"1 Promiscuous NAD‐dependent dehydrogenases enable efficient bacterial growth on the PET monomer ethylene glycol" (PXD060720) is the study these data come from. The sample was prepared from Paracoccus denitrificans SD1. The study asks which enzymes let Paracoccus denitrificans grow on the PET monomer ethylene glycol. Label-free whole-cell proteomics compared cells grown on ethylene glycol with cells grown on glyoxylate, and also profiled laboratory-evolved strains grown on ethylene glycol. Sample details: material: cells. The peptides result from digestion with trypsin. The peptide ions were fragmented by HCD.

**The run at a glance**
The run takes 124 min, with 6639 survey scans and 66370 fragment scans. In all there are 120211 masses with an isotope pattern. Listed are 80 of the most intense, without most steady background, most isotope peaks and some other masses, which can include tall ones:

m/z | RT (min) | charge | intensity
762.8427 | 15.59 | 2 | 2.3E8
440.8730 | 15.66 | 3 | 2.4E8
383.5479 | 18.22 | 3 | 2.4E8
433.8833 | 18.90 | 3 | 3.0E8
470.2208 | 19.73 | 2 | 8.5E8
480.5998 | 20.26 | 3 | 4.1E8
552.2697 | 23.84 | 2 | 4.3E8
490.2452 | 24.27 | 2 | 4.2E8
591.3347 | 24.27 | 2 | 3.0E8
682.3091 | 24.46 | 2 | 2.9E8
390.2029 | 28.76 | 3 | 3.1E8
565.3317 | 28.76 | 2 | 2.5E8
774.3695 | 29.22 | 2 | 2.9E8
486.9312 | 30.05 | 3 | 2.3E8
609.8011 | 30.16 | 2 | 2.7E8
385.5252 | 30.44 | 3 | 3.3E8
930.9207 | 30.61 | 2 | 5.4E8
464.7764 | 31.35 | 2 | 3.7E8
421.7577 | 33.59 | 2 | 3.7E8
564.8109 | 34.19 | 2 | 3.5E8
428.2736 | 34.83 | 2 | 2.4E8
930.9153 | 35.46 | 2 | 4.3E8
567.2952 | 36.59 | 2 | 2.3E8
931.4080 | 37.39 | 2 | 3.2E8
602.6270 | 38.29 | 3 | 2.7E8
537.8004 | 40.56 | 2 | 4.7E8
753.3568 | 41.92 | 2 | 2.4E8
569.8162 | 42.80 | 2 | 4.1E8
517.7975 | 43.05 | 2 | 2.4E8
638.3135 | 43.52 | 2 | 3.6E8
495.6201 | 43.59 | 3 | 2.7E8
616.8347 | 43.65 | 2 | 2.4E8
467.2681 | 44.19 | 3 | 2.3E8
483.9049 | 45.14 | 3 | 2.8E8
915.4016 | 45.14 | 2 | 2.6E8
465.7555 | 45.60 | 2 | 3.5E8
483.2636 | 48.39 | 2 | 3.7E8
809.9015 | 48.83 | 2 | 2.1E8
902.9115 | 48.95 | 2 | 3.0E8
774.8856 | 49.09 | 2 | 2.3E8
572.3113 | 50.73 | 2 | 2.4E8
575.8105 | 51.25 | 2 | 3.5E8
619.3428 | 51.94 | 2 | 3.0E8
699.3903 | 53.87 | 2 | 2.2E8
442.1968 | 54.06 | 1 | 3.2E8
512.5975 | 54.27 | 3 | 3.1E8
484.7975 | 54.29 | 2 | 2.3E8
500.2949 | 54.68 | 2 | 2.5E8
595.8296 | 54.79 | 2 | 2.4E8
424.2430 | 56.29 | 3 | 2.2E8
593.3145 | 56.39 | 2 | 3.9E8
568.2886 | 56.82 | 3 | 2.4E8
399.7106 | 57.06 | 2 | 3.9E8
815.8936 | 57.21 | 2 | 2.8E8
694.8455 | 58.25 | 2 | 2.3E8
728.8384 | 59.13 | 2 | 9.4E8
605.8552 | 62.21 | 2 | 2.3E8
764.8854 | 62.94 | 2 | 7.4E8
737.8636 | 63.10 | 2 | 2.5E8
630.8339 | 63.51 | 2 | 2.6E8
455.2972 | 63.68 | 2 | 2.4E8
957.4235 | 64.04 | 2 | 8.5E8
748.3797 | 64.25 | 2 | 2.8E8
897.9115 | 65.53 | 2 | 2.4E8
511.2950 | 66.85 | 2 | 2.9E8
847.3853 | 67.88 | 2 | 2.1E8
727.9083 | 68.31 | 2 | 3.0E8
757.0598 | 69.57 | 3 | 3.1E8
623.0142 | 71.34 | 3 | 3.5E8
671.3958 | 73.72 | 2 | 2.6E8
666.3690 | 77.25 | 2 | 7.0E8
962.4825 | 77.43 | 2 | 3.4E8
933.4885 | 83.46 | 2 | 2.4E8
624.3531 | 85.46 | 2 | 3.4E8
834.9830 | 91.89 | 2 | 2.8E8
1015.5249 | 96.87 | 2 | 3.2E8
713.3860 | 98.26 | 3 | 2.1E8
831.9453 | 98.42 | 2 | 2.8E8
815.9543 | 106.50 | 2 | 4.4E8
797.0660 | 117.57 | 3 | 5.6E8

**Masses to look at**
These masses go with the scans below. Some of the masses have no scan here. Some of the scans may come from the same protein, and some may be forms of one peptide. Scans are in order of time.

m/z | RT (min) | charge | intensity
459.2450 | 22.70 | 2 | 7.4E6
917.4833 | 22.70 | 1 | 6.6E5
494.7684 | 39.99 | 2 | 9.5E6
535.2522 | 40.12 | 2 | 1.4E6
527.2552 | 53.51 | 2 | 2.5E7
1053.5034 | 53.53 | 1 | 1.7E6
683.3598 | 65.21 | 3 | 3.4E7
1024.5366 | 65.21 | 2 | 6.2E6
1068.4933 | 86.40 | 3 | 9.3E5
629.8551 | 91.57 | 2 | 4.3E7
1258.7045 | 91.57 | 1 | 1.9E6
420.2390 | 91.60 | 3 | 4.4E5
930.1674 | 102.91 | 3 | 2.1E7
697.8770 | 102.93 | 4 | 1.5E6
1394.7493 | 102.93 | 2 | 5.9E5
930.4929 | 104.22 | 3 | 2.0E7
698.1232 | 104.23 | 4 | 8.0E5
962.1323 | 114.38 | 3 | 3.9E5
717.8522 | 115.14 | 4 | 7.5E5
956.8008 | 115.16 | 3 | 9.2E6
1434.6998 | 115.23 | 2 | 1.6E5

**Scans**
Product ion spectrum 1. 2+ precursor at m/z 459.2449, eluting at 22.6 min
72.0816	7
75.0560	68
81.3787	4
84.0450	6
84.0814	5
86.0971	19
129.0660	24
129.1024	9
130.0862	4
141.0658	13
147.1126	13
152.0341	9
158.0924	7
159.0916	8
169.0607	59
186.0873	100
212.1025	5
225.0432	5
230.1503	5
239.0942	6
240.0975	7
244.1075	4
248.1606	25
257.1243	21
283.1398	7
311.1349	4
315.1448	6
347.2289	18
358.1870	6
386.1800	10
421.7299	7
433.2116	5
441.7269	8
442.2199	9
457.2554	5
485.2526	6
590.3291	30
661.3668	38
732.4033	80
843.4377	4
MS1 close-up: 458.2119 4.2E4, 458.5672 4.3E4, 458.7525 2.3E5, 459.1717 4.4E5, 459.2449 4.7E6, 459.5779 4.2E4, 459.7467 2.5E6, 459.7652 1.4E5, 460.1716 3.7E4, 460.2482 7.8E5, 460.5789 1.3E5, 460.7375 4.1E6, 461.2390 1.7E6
Fragment assignments:
147.1126  y1 +K
248.1606  y2 +T
347.2289  y3 +V
590.3291  y5 +GW
661.3668  y6 +A
732.4033  y7 +A
186.0873  b2 +GQ
257.1243  b3 +A
129.1024  y1-H2O
130.0862  y1-NH3
230.1503  y2-H2O
843.4377  y8-NH3
421.7299  y8-H2O(2+)
169.0607  b2-NH3
240.0975  b3-NH3
311.1349  b4-NH3
158.0924  a2
129.0660  int. AG
244.1075  int. GW
315.1448  int. AGW
386.1800  int. AAGW
72.0816  V immonium
84.0450  Q-NH3 immonium
84.0814  K-NH3 immonium
159.0916  W immonium
Peptide: GQAAGWVTK - very high

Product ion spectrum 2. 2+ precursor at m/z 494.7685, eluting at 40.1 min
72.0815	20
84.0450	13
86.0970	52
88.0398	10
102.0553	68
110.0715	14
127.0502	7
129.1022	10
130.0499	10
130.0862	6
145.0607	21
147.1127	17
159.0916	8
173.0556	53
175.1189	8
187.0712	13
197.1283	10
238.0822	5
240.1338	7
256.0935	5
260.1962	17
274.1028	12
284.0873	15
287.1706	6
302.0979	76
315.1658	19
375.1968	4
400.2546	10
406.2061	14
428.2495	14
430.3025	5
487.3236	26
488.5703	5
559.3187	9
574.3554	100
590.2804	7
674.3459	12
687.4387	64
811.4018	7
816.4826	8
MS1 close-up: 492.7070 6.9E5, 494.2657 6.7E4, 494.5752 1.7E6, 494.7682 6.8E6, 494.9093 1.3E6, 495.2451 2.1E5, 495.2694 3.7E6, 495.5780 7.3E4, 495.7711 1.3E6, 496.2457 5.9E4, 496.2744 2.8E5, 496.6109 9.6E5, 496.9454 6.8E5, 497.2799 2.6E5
Fragment assignments:
147.1127  y1 +K
260.1962  y2 +L
430.3025  y4 +GL
487.3236  y5 +G
574.3554  y6 +S
687.4387  y7 +I
816.4826  y8 +E
173.0556  b2 +DG
302.0979  b3 +E
129.1022  y1-H2O
130.0862  y1-NH3
428.2495  y9-H2O(2+)
284.0873  b3-H2O
88.0398  a1
145.0607  a2
274.1028  a3
187.0712  int. GE
315.1658  int. ISGG
84.0450  E-H2O immonium
86.0970  L/I immonium
102.0553  E immonium
Peptide: DGEISGGLLK - low or DGELSGGLLK - low
Leucine and isoleucine cannot be told apart here.

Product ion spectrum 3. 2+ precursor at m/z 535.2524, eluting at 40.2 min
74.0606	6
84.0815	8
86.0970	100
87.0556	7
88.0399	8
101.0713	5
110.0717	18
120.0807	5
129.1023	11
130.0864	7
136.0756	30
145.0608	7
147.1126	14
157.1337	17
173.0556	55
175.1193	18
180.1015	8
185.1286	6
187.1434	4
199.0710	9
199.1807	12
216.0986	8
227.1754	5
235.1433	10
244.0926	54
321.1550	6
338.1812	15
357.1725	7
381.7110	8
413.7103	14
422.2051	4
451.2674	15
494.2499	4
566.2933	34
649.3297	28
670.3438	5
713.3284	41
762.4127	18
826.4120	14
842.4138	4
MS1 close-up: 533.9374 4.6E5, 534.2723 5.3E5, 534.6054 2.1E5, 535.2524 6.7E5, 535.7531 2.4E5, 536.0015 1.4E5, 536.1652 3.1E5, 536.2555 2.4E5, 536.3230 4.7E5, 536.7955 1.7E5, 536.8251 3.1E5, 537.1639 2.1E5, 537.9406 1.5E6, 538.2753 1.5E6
Fragment assignments:
175.1193  y1 +R
338.1812  y2 +Y
451.2674  y3 +I
566.2933  y4 +D
713.3284  y5 +M[Oxidation]
826.4120  y6 +L
413.7103  y6(2+)
173.0556  b2 +DG
244.0926  b3 +A
357.1725  b4 +L
321.1550  y2-NH3
649.3297  y5-CH4SO
762.4127  y6-CH4SO
381.7110  y6-CH4SO(2+)
88.0399  a1
145.0608  a2
216.0986  a3
157.1337  int. AL-CO
185.1286  int. AL
86.0970  L/I immonium
136.0756  Y immonium
Peptide: DGALM[Oxidation]DIYR - very high

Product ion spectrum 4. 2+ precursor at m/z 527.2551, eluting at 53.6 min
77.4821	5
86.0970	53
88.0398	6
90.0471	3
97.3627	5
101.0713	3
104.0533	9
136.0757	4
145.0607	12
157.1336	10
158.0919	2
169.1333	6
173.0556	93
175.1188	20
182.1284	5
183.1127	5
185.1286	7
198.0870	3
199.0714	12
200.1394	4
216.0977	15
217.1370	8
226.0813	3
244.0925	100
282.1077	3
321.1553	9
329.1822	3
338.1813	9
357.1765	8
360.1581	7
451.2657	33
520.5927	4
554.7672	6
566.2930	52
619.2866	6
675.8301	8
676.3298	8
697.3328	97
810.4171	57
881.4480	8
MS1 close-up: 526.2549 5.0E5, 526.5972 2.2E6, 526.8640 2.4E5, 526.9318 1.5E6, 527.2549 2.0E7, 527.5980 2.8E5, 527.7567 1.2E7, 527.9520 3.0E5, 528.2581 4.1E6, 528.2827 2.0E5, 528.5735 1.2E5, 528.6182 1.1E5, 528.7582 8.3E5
Compared with scan 3, the neutral mass is about 15.99 Da lighter. Shared peaks include scan 3's b2, b3, b4, y1, y2, y3 and y4. Shifted by that mass: that scan's y5 to 697.3328, y6 to 810.4171.
Fragment assignments:
175.1188  y1 +R
338.1813  y2 +Y
451.2657  y3 +I
566.2930  y4 +D
697.3328  y5 +M
810.4171  y6 +L
881.4480  y7 +A
173.0556  b2 +DG
244.0925  b3 +A
357.1765  b4 +L
158.0919  y1-NH3
321.1553  y2-NH3
226.0813  b3-H2O
88.0398  a1
145.0607  a2
216.0977  a3
329.1822  a4
157.1336  int. AL-CO
185.1286  int. AL
360.1581  int. LMD
86.0970  L/I immonium
104.0533  M immonium
136.0757  Y immonium
Peptide: DGALMDIYR - very high

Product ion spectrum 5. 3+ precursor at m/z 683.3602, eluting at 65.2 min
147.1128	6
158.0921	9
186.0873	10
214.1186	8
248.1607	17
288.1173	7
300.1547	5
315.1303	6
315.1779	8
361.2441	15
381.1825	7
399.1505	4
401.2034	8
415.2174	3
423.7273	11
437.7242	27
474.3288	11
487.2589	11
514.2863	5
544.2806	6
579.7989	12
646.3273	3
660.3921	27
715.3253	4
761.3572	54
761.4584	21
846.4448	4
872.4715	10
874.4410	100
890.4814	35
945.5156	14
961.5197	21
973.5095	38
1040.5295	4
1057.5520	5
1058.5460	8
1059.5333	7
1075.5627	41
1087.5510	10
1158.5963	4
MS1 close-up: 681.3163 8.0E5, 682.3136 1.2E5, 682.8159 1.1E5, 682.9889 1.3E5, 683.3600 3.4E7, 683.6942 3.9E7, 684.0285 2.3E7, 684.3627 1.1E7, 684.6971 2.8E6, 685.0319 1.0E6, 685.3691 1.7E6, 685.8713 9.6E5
Fragment assignments:
147.1128  y1 +K
248.1607  y2 +T
361.2441  y3 +I
474.3288  y4 +I
660.3921  y6 +GE
890.4814  y8 +ET
961.5197  y9 +A
1075.5627  y10 +N
315.1779  b3 +GTR
158.0921  b3(2+)
646.3273  b6 +PSF
761.3572  b7 +D
381.1825  b7(2+)
874.4410  b8 +L
437.7242  b8(2+)
973.5095  b9 +V
487.2589  b9(2+)
1087.5510  b10 +N
544.2806  b10(2+)
1158.5963  b11 +A
579.7989  b11(2+)
872.4715  y8-H2O
1057.5520  y10-H2O
1058.5460  y10-NH3
846.4448  a8
945.5156  a9
186.0873  int. NA
214.1186  int. VN
288.1173  int. ETG
300.1547  int. GEI
315.1303  int. NAE
401.2034  int. TGEI
Peptide: GTRPSFDLVNAETGEIITK - very high

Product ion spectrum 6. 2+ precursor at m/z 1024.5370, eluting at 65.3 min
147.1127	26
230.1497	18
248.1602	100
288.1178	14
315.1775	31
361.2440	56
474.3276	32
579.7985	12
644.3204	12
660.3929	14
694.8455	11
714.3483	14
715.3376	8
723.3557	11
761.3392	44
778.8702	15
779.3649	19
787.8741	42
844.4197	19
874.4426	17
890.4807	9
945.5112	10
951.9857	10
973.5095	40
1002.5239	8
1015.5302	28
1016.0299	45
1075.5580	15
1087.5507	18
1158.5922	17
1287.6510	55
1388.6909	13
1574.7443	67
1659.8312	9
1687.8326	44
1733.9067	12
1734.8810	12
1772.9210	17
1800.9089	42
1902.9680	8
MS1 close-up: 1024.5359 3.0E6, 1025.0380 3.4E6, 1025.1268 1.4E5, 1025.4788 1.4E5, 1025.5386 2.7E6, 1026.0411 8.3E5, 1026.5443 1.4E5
The same neutral mass as scan 5, at another charge and at about the same time. The peaks in common include that scan's b11(2+), y1, y2, y3, y4, y6, y8 and y10.
Fragment assignments:
147.1127  y1 +K
248.1602  y2 +T
361.2440  y3 +I
474.3276  y4 +I
660.3929  y6 +GE
890.4807  y8 +ET
1075.5580  y10 +NA
1733.9067  y16
945.5112  y17(2+) +R
315.1775  b3 +GTR
874.4426  b8
973.5095  b9 +V
1087.5507  b10 +N
1158.5922  b11 +A
579.7985  b11(2+)
644.3204  b12(2+) +E
1388.6909  b13 +T
694.8455  b13(2+)
723.3557  b14(2+) +G
1574.7443  b15 +E
787.8741  b15(2+)
1687.8326  b16 +I
844.4197  b16(2+)
1800.9089  b17 +I
230.1497  y2-H2O
714.3483  b14-H2O(2+)
778.8702  b15-H2O(2+)
779.3649  b15-NH3(2+)
1659.8312  a16
1772.9210  a17
1015.5302  precursor-H2O(2+)
1016.0299  precursor-NH3(2+)
288.1178  int. ETG
Peptide: GTRPSFDLVNAETGEIITK - very high

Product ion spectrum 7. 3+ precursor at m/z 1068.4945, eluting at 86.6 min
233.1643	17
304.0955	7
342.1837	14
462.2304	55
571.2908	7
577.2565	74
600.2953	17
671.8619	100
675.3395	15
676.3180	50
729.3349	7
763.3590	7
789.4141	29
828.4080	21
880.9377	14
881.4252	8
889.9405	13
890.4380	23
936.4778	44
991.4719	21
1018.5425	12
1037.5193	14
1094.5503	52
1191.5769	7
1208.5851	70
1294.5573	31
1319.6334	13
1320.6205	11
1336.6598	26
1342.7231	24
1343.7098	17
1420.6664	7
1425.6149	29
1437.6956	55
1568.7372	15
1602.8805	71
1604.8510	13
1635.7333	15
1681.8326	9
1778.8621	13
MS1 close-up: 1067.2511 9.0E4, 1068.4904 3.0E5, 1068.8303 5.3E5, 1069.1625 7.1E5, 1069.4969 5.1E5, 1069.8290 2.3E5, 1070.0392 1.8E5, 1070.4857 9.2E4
Fragment assignments:
462.2304  y4
577.2565  y5 +N[Deamidated]
676.3180  y6 +V
789.4141  y7 +I
936.4778  y8 +F
1037.5193  y9 +T
1094.5503  y10 +G
1208.5851  y11 +N
1336.6598  y12 +Q
1437.6956  y13 +T
1568.7372  y14 +M
1681.8326  y15 +L
1778.8621  y16 +P
889.9405  y16(2+)
729.3349  b6
828.4080  b7 +V
991.4719  b8 +Y
1294.5573  b11 +MGD
1425.6149  b12 +M
1635.7333  b14 +PL
1191.5769  y11-NH3
1319.6334  y12-NH3
1420.6664  y13-NH3
880.9377  y16-H2O(2+)
881.4252  y16-NH3(2+)
304.0955  int. MGD
342.1837  int. MPL
571.2908  int. PLMTQ
890.4380  y16(2+) M+1
Peptide: DIKEQDVYMGDMPLMTQNGTFIVN[Deamidated]GTER - very high

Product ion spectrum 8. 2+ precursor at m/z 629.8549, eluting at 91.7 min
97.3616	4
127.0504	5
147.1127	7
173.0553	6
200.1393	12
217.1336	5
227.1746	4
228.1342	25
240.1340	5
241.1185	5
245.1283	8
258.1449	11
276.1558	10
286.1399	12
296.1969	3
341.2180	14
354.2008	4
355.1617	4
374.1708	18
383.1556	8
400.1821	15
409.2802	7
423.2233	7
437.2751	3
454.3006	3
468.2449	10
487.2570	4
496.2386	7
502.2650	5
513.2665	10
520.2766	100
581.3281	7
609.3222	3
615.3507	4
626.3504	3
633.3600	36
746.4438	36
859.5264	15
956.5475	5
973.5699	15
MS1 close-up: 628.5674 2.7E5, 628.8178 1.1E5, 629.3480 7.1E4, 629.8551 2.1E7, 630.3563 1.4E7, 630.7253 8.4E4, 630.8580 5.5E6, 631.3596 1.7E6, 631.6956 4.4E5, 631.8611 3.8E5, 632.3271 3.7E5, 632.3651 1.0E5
Fragment assignments:
147.1127  y1 +K
276.1558  y2 +E
423.2233  y3 +F
520.2766  y4 +P
633.3600  y5 +L
746.4438  y6 +L
859.5264  y7 +L
973.5699  y8 +N
173.0553  b2 +GD
286.1399  b3 +I
400.1821  b4 +N
513.2665  b5 +L
626.3504  b6 +L
502.2650  y4-H2O
615.3507  y5-H2O
956.5475  y8-NH3
383.1556  b4-NH3
496.2386  b5-NH3
609.3222  b6-NH3
258.1449  a3
200.1393  int. IN-CO
217.1336  int. PF-CO
227.1746  int. LL
228.1342  int. IN
245.1283  int. PF
341.2180  int. INL
374.1708  int. PFE
454.3006  int. INLL
487.2570  int. LPFE
Peptide: GDINLLLPFEK - very high

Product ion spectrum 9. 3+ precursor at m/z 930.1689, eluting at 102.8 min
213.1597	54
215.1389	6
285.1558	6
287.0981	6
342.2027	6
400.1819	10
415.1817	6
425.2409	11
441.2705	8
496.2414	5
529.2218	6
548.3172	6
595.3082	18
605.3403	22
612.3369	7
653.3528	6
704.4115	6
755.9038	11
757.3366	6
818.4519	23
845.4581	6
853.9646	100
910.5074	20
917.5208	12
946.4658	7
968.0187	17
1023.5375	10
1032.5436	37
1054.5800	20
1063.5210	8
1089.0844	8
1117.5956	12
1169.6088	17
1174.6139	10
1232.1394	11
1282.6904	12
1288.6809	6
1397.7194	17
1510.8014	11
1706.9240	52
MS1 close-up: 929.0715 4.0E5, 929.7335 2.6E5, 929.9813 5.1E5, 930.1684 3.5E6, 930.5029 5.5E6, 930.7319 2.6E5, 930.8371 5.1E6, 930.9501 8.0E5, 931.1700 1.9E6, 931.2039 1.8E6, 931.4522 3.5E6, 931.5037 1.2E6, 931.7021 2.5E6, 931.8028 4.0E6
Fragment assignments:
548.3172  y4
605.3403  y5 +G
704.4115  y6 +V
818.4519  y7 +N
917.5208  y8 +V
1054.5800  y9 +H
1169.6088  y10 +D
1282.6904  y11 +I
1397.7194  y12 +D
1510.8014  y13 +L
755.9038  y13(2+)
1706.9240  y15 +PV
853.9646  y15(2+)
910.5074  y16(2+) +I
968.0187  y17(2+) +D
1032.5436  y18(2+) +E
1089.0844  y19(2+) +I
1117.5956  y20(2+) +G
1174.6139  y21(2+) +N
1232.1394  y22(2+) +D
1288.6809  y23(2+) +L
213.1597  b2 +VL
441.2705  b4 +LD
612.3369  b6 +NG
845.4581  y15-NH3(2+)
1023.5375  y18-H2O(2+)
595.3082  b6-NH3
285.1558  int. NGI
287.0981  int. DNG
342.2027  int. LLD
400.1819  int. LDNG
415.1817  int. GIED
425.2409  int. DIPV
653.3528  int. PVLDID
Peptide: VLLDNGIEDIPVLDIDHVNVGPYIR - very high

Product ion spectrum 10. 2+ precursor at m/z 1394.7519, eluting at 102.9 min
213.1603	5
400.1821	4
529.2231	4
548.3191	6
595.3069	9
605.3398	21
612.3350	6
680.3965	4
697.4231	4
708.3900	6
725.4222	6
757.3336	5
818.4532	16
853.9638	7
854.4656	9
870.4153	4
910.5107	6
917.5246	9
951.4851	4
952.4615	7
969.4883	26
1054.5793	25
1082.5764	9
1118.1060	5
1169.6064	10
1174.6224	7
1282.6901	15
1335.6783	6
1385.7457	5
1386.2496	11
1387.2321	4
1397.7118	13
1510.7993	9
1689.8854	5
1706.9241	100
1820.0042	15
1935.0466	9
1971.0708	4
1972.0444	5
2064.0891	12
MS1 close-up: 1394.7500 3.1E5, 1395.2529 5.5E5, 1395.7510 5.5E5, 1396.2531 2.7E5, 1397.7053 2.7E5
Same neutral mass as scan 9, in a different charge state and at about the same time. Shared peaks include that scan's y10, y11, y12, y13, y15, y15(2+), y16(2+) and y21(2+).
Fragment assignments:
548.3191  y4
605.3398  y5 +G
818.4532  y7 +NV
917.5246  y8 +V
1054.5793  y9 +H
1169.6064  y10 +D
1282.6901  y11 +I
1397.7118  y12 +D
1510.7993  y13 +L
1706.9241  y15 +PV
853.9638  y15(2+)
1820.0042  y16 +I
910.5107  y16(2+)
1935.0466  y17 +D
2064.0891  y18 +E
1174.6224  y21(2+) +NGI
213.1603  b2 +VL
612.3350  b6
725.4222  b7 +I
854.4656  b8 +E
969.4883  b9 +D
1082.5764  b10 +I
1971.0708  b18
1689.8854  y15-NH3
595.3069  b6-NH3
708.3900  b7-NH3
951.4851  b9-H2O
952.4615  b9-NH3
697.4231  a7
1385.7457  precursor-H2O(2+)
1386.2496  precursor-NH3(2+)
400.1821  int. LDNG
Peptide: VLLDNGIEDIPVLDIDHVNVGPYIR - very high

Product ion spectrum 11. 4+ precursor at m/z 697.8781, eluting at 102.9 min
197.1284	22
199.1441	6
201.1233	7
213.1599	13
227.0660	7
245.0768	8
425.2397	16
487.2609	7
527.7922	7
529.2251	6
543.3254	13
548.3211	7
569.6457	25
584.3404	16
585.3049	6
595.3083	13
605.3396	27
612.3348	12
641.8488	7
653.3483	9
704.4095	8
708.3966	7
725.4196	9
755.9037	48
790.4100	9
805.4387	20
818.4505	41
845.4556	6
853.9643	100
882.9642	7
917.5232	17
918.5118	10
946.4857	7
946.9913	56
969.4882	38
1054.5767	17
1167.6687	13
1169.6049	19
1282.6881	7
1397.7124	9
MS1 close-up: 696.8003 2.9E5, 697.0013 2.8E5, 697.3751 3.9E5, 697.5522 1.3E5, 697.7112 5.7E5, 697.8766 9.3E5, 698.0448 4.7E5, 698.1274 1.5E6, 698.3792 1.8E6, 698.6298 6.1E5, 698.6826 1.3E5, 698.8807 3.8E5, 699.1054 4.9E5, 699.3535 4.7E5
The same neutral mass as scan 9, in a different charge state and at about the same time. Recurring here: that scan's y7, y8, y9, y10, y11, y12, y13(2+) and y15(2+).
Fragment assignments:
548.3211  y4
605.3396  y5 +G
704.4095  y6 +V
818.4505  y7 +N
917.5232  y8 +V
1054.5767  y9 +H
527.7922  y9(2+)
1169.6049  y10 +D
585.3049  y10(2+)
1282.6881  y11 +I
641.8488  y11(2+)
1397.7124  y12 +D
755.9037  y13(2+) +L
805.4387  y14(2+) +V
853.9643  y15(2+) +P
569.6457  y15(3+)
213.1599  b2 +VL
612.3348  b6
725.4196  b7 +I
969.4882  b9 +ED
845.4556  y15-NH3(2+)
595.3083  b6-NH3
708.3966  b7-NH3
584.3404  a6
197.1284  int. PV
227.0660  int. ED-H2O
245.0768  int. ED
425.2397  int. DIPV
653.3483  int. PVLDID
Peptide: VLLDNGIEDIPVLDIDHVNVGPYIR - very high

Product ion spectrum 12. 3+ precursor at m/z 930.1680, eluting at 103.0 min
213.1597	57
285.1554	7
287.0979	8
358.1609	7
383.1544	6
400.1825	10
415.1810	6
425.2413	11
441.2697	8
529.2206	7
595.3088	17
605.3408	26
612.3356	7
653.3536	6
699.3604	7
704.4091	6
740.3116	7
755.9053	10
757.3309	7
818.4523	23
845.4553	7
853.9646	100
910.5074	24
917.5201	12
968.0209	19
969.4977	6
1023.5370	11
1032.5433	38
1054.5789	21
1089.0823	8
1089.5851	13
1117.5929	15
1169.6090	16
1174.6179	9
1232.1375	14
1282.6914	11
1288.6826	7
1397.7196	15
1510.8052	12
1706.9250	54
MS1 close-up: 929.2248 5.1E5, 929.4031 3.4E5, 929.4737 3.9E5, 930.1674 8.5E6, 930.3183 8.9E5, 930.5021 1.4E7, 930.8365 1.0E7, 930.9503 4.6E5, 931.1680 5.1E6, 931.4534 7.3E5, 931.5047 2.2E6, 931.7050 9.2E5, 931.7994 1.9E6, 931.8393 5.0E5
The same neutral mass as scan 11, at another charge and at about the same time. Shared peaks include scan 11's y7, y8, y9, y10, y11, y12, y13(2+) and y15(2+).
Fragment assignments:
605.3408  y5
704.4091  y6 +V
818.4523  y7 +N
917.5201  y8 +V
1054.5789  y9 +H
1169.6090  y10 +D
1282.6914  y11 +I
1397.7196  y12 +D
699.3604  y12(2+)
1510.8052  y13 +L
755.9053  y13(2+)
1706.9250  y15 +PV
853.9646  y15(2+)
910.5074  y16(2+) +I
968.0209  y17(2+) +D
1032.5433  y18(2+) +E
1089.0823  y19(2+) +I
1117.5929  y20(2+) +G
1174.6179  y21(2+) +N
1232.1375  y22(2+) +D
1288.6826  y23(2+) +L
213.1597  b2 +VL
441.2697  b4 +LD
612.3356  b6 +NG
969.4977  b9 +IED
845.4553  y15-NH3(2+)
1023.5370  y18-H2O(2+)
595.3088  b6-NH3
285.1554  int. NGI
287.0979  int. DNG
358.1609  int. IED
400.1825  int. LDNG
415.1810  int. GIED
425.2413  int. DIPV
653.3536  int. PVLDID
1089.5851  y19(2+) M+1
Peptide: VLLDNGIEDIPVLDIDHVNVGPYIR - very high

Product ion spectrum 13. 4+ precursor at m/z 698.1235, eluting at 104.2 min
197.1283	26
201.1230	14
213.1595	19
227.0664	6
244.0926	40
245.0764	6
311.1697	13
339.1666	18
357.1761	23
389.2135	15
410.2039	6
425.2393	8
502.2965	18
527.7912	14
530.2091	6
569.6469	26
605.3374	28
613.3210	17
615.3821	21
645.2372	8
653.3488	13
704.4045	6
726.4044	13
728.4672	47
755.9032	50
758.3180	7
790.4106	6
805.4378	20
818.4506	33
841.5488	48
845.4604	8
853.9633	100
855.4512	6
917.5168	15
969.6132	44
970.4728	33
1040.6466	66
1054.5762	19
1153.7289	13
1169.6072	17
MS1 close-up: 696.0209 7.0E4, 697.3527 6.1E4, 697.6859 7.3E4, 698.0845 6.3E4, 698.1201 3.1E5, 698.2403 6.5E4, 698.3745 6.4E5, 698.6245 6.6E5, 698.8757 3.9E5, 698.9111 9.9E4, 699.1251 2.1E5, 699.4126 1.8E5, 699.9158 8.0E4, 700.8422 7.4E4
Compared with scan 10, the neutral mass is about 0.98 Da heavier. The peaks in common include scan 10's b2, y5, y7, y8, y9, y10 and y15(2+). Shifted by that mass: that scan's b6 to 613.3210, b7 to 726.4044, b8 to 855.4512, b9 to 970.4728.
Fragment assignments:
605.3374  y5
704.4045  y6 +V
818.4506  y7 +N
917.5168  y8 +V
1054.5762  y9 +H
527.7912  y9(2+)
1169.6072  y10 +D
755.9032  y13(2+) +LDI
805.4378  y14(2+) +V
853.9633  y15(2+) +P
569.6469  y15(3+)
213.1595  b2 +VL
613.3210  b6
726.4044  b7 +I
855.4512  b8 +E
970.4728  b9 +D
845.4604  y15-NH3(2+)
197.1283  int. PV
227.0664  int. ED-H2O
245.0764  int. ED
425.2393  int. DIPV
653.3488  int. PVLDID
Peptide: VLLDN[Deamidated]GIEDIPVLDIDHVNVGPYIR - high

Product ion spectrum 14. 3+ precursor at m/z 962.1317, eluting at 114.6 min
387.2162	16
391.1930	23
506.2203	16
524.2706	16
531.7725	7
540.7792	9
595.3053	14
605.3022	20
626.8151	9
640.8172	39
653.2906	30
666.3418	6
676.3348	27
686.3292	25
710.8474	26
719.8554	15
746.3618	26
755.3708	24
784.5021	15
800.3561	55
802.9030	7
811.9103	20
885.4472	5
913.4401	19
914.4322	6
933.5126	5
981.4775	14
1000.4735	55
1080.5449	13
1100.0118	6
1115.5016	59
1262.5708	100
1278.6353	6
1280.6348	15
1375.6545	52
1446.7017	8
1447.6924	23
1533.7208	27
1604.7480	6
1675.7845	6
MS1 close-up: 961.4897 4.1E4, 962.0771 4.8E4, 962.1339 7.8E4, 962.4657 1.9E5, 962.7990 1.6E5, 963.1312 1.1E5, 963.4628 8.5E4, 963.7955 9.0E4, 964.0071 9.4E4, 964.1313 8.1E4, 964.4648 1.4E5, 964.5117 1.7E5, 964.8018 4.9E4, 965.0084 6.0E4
Fragment assignments:
391.1930  y3 +SER
506.2203  y4 +D
653.2906  y5 +F
800.3561  y6 +F
913.4401  y7 +L
1000.4735  y8 +S
1115.5016  y9 +D
1262.5708  y10 +F
1375.6545  y11 +L
1446.7017  y12 +A
1533.7208  y13 +S
1604.7480  y14 +A
1675.7845  y15 +A
686.3292  b6
981.4775  b9 +PPT
1080.5449  b10 +V
540.7792  b10(2+)
605.3022  b11(2+) +E
1280.6348  b12 +A
640.8172  b12(2+)
676.3348  b13(2+) +A
719.8554  b14(2+) +S
755.3708  b15(2+) +A
811.9103  b16(2+) +L
885.4472  b17(2+) +F
531.7725  b10-H2O(2+)
710.8474  b14-H2O(2+)
746.3618  b15-H2O(2+)
802.9030  b16-H2O(2+)
524.2706  int. PPTVE
595.3053  int. PPTVEA
Peptide: VM[Oxidation]RPGEPPTVEAASALFDSLFFDSER - high

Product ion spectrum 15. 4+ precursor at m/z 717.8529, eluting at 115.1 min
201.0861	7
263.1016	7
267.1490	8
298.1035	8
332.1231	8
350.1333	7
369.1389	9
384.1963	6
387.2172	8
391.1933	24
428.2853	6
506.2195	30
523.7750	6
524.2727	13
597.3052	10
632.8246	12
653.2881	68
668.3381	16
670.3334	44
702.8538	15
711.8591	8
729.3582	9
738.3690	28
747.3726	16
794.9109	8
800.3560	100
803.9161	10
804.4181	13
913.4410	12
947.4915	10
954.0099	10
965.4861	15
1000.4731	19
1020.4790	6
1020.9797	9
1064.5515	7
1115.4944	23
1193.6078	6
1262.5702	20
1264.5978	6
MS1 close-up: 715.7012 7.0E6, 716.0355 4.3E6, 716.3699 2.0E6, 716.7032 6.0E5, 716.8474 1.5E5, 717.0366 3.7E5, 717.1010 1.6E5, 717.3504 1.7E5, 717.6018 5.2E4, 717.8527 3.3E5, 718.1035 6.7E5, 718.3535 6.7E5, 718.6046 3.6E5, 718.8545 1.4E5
Against scan 14, the neutral mass is about 15.99 Da lighter. Recurring here: that scan's y3, y4, y5, y6, y7, y8, y9 and y10. Shifted by that mass, divided by the ion's charge: that scan's b6 to 670.3334, b9 to 965.4861, b10 to 1064.5515, b11(2+) to 597.3052, b12(2+) to 632.8246.
Fragment assignments:
391.1933  y3 +SER
506.2195  y4 +D
653.2881  y5 +F
800.3560  y6 +F
913.4410  y7 +L
1000.4731  y8 +S
1115.4944  y9 +D
1262.5702  y10 +F
387.2172  b3 +VMR
670.3334  b6 +PGE
384.1963  b7(2+) +P
965.4861  b9 +PT
1064.5515  b10 +V
1193.6078  b11 +E
597.3052  b11(2+)
632.8246  b12(2+) +A
668.3381  b13(2+) +A
711.8591  b14(2+) +S
747.3726  b15(2+) +A
803.9161  b16(2+) +L
523.7750  b10-H2O(2+)
702.8538  b14-H2O(2+)
738.3690  b15-H2O(2+)
794.9109  b16-H2O(2+)
201.0861  int. EA
263.1016  int. FD
332.1231  int. FDS-H2O
350.1333  int. FDS
524.2727  int. PPTVE
804.4181  b16(2+) M+1
Peptide: VMRPGEPPTVEAASALFDSLFFDSER - very high

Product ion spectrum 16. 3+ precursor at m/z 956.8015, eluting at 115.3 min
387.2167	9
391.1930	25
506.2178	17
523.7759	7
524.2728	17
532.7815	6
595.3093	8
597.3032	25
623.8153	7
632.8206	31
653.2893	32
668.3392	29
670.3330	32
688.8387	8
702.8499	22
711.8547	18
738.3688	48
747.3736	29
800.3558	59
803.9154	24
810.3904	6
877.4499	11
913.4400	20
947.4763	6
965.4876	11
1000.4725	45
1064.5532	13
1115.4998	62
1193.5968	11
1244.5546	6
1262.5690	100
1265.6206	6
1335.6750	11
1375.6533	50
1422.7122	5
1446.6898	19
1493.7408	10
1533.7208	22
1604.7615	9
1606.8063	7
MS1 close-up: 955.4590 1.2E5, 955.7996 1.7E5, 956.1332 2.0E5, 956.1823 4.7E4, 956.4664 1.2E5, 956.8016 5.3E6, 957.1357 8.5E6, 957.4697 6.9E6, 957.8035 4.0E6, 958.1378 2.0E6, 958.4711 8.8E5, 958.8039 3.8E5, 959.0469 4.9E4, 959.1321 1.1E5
Same neutral mass as scan 15, in a different charge state and at about the same time. Recurring here: scan 15's y3, y4, y5, y6, y7, y8, y9 and y10.
Fragment assignments:
391.1930  y3 +SER
506.2178  y4 +D
653.2893  y5 +F
800.3558  y6 +F
913.4400  y7 +L
1000.4725  y8 +S
1115.4998  y9 +D
1262.5690  y10 +F
1375.6533  y11 +L
1446.6898  y12 +A
1533.7208  y13 +S
1604.7615  y14 +A
387.2167  b3 +VMR
670.3330  b6 +PGE
965.4876  b9 +PPT
1064.5532  b10 +V
532.7815  b10(2+)
1193.5968  b11 +E
597.3032  b11(2+)
632.8206  b12(2+) +A
1335.6750  b13 +A
668.3392  b13(2+)
1422.7122  b14 +S
711.8547  b14(2+)
1493.7408  b15 +A
747.3736  b15(2+)
803.9154  b16(2+) +L
877.4499  b17(2+) +F
1244.5546  y10-H2O
947.4763  b9-H2O
523.7759  b10-H2O(2+)
623.8153  b12-H2O(2+)
702.8499  b14-H2O(2+)
738.3688  b15-H2O(2+)
524.2728  int. PPTVE
595.3093  int. PPTVEA
Peptide: VMRPGEPPTVEAASALFDSLFFDSER - very high

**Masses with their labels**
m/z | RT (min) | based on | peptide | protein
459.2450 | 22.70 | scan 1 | GQAAGWVTK | rpoB
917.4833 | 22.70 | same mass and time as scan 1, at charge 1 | GQAAGWVTK | rpoB
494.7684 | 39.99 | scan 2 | DGEISGGLLK (I or L uncertain) | rpoB
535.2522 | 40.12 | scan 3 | DGALM[Oxidation]DIYR | rpoB
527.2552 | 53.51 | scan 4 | DGALMDIYR | rpoB
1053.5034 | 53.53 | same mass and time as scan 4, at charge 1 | DGALMDIYR | rpoB
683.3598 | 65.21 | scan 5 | GTRPSFDLVNAETGEIITK | rpoB
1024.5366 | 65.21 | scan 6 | GTRPSFDLVNAETGEIITK | rpoB
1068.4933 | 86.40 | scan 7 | DIKEQDVYMGDMPLMTQNGTFIVN[Deamidated]GTER | rpoB
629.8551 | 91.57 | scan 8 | GDINLLLPFEK | rpoB
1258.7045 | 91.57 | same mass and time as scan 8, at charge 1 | GDINLLLPFEK | rpoB
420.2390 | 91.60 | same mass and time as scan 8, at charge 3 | GDINLLLPFEK | rpoB
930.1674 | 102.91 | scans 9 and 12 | VLLDNGIEDIPVLDIDHVNVGPYIR | rpoB
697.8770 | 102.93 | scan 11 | VLLDNGIEDIPVLDIDHVNVGPYIR | rpoB
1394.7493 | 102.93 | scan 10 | VLLDNGIEDIPVLDIDHVNVGPYIR | rpoB
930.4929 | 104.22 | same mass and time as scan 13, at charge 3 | VLLDN[Deamidated]GIEDIPVLDIDHVNVGPYIR | rpoB
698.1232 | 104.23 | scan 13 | VLLDN[Deamidated]GIEDIPVLDIDHVNVGPYIR | rpoB
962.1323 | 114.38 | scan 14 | VM[Oxidation]RPGEPPTVEAASALFDSLFFDSER | rpoB
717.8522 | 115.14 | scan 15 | VMRPGEPPTVEAASALFDSLFFDSER | rpoB
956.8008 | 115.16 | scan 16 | VMRPGEPPTVEAASALFDSLFFDSER | rpoB
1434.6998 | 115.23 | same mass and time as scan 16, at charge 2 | VMRPGEPPTVEAASALFDSLFFDSER | rpoB

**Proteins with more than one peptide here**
- Scans 1, 2, 3, 4, 5, 6, 7, 8, 9, 10, 11, 12, 13, 14, 15 and 16: 8 peptides of DNA-directed RNA polymerase subunit beta (rpoB, A1B015). These scans cover residues 122-149, 244-252, 260-278, 295-305, 338-372 and 384-418 of its 1382 residues.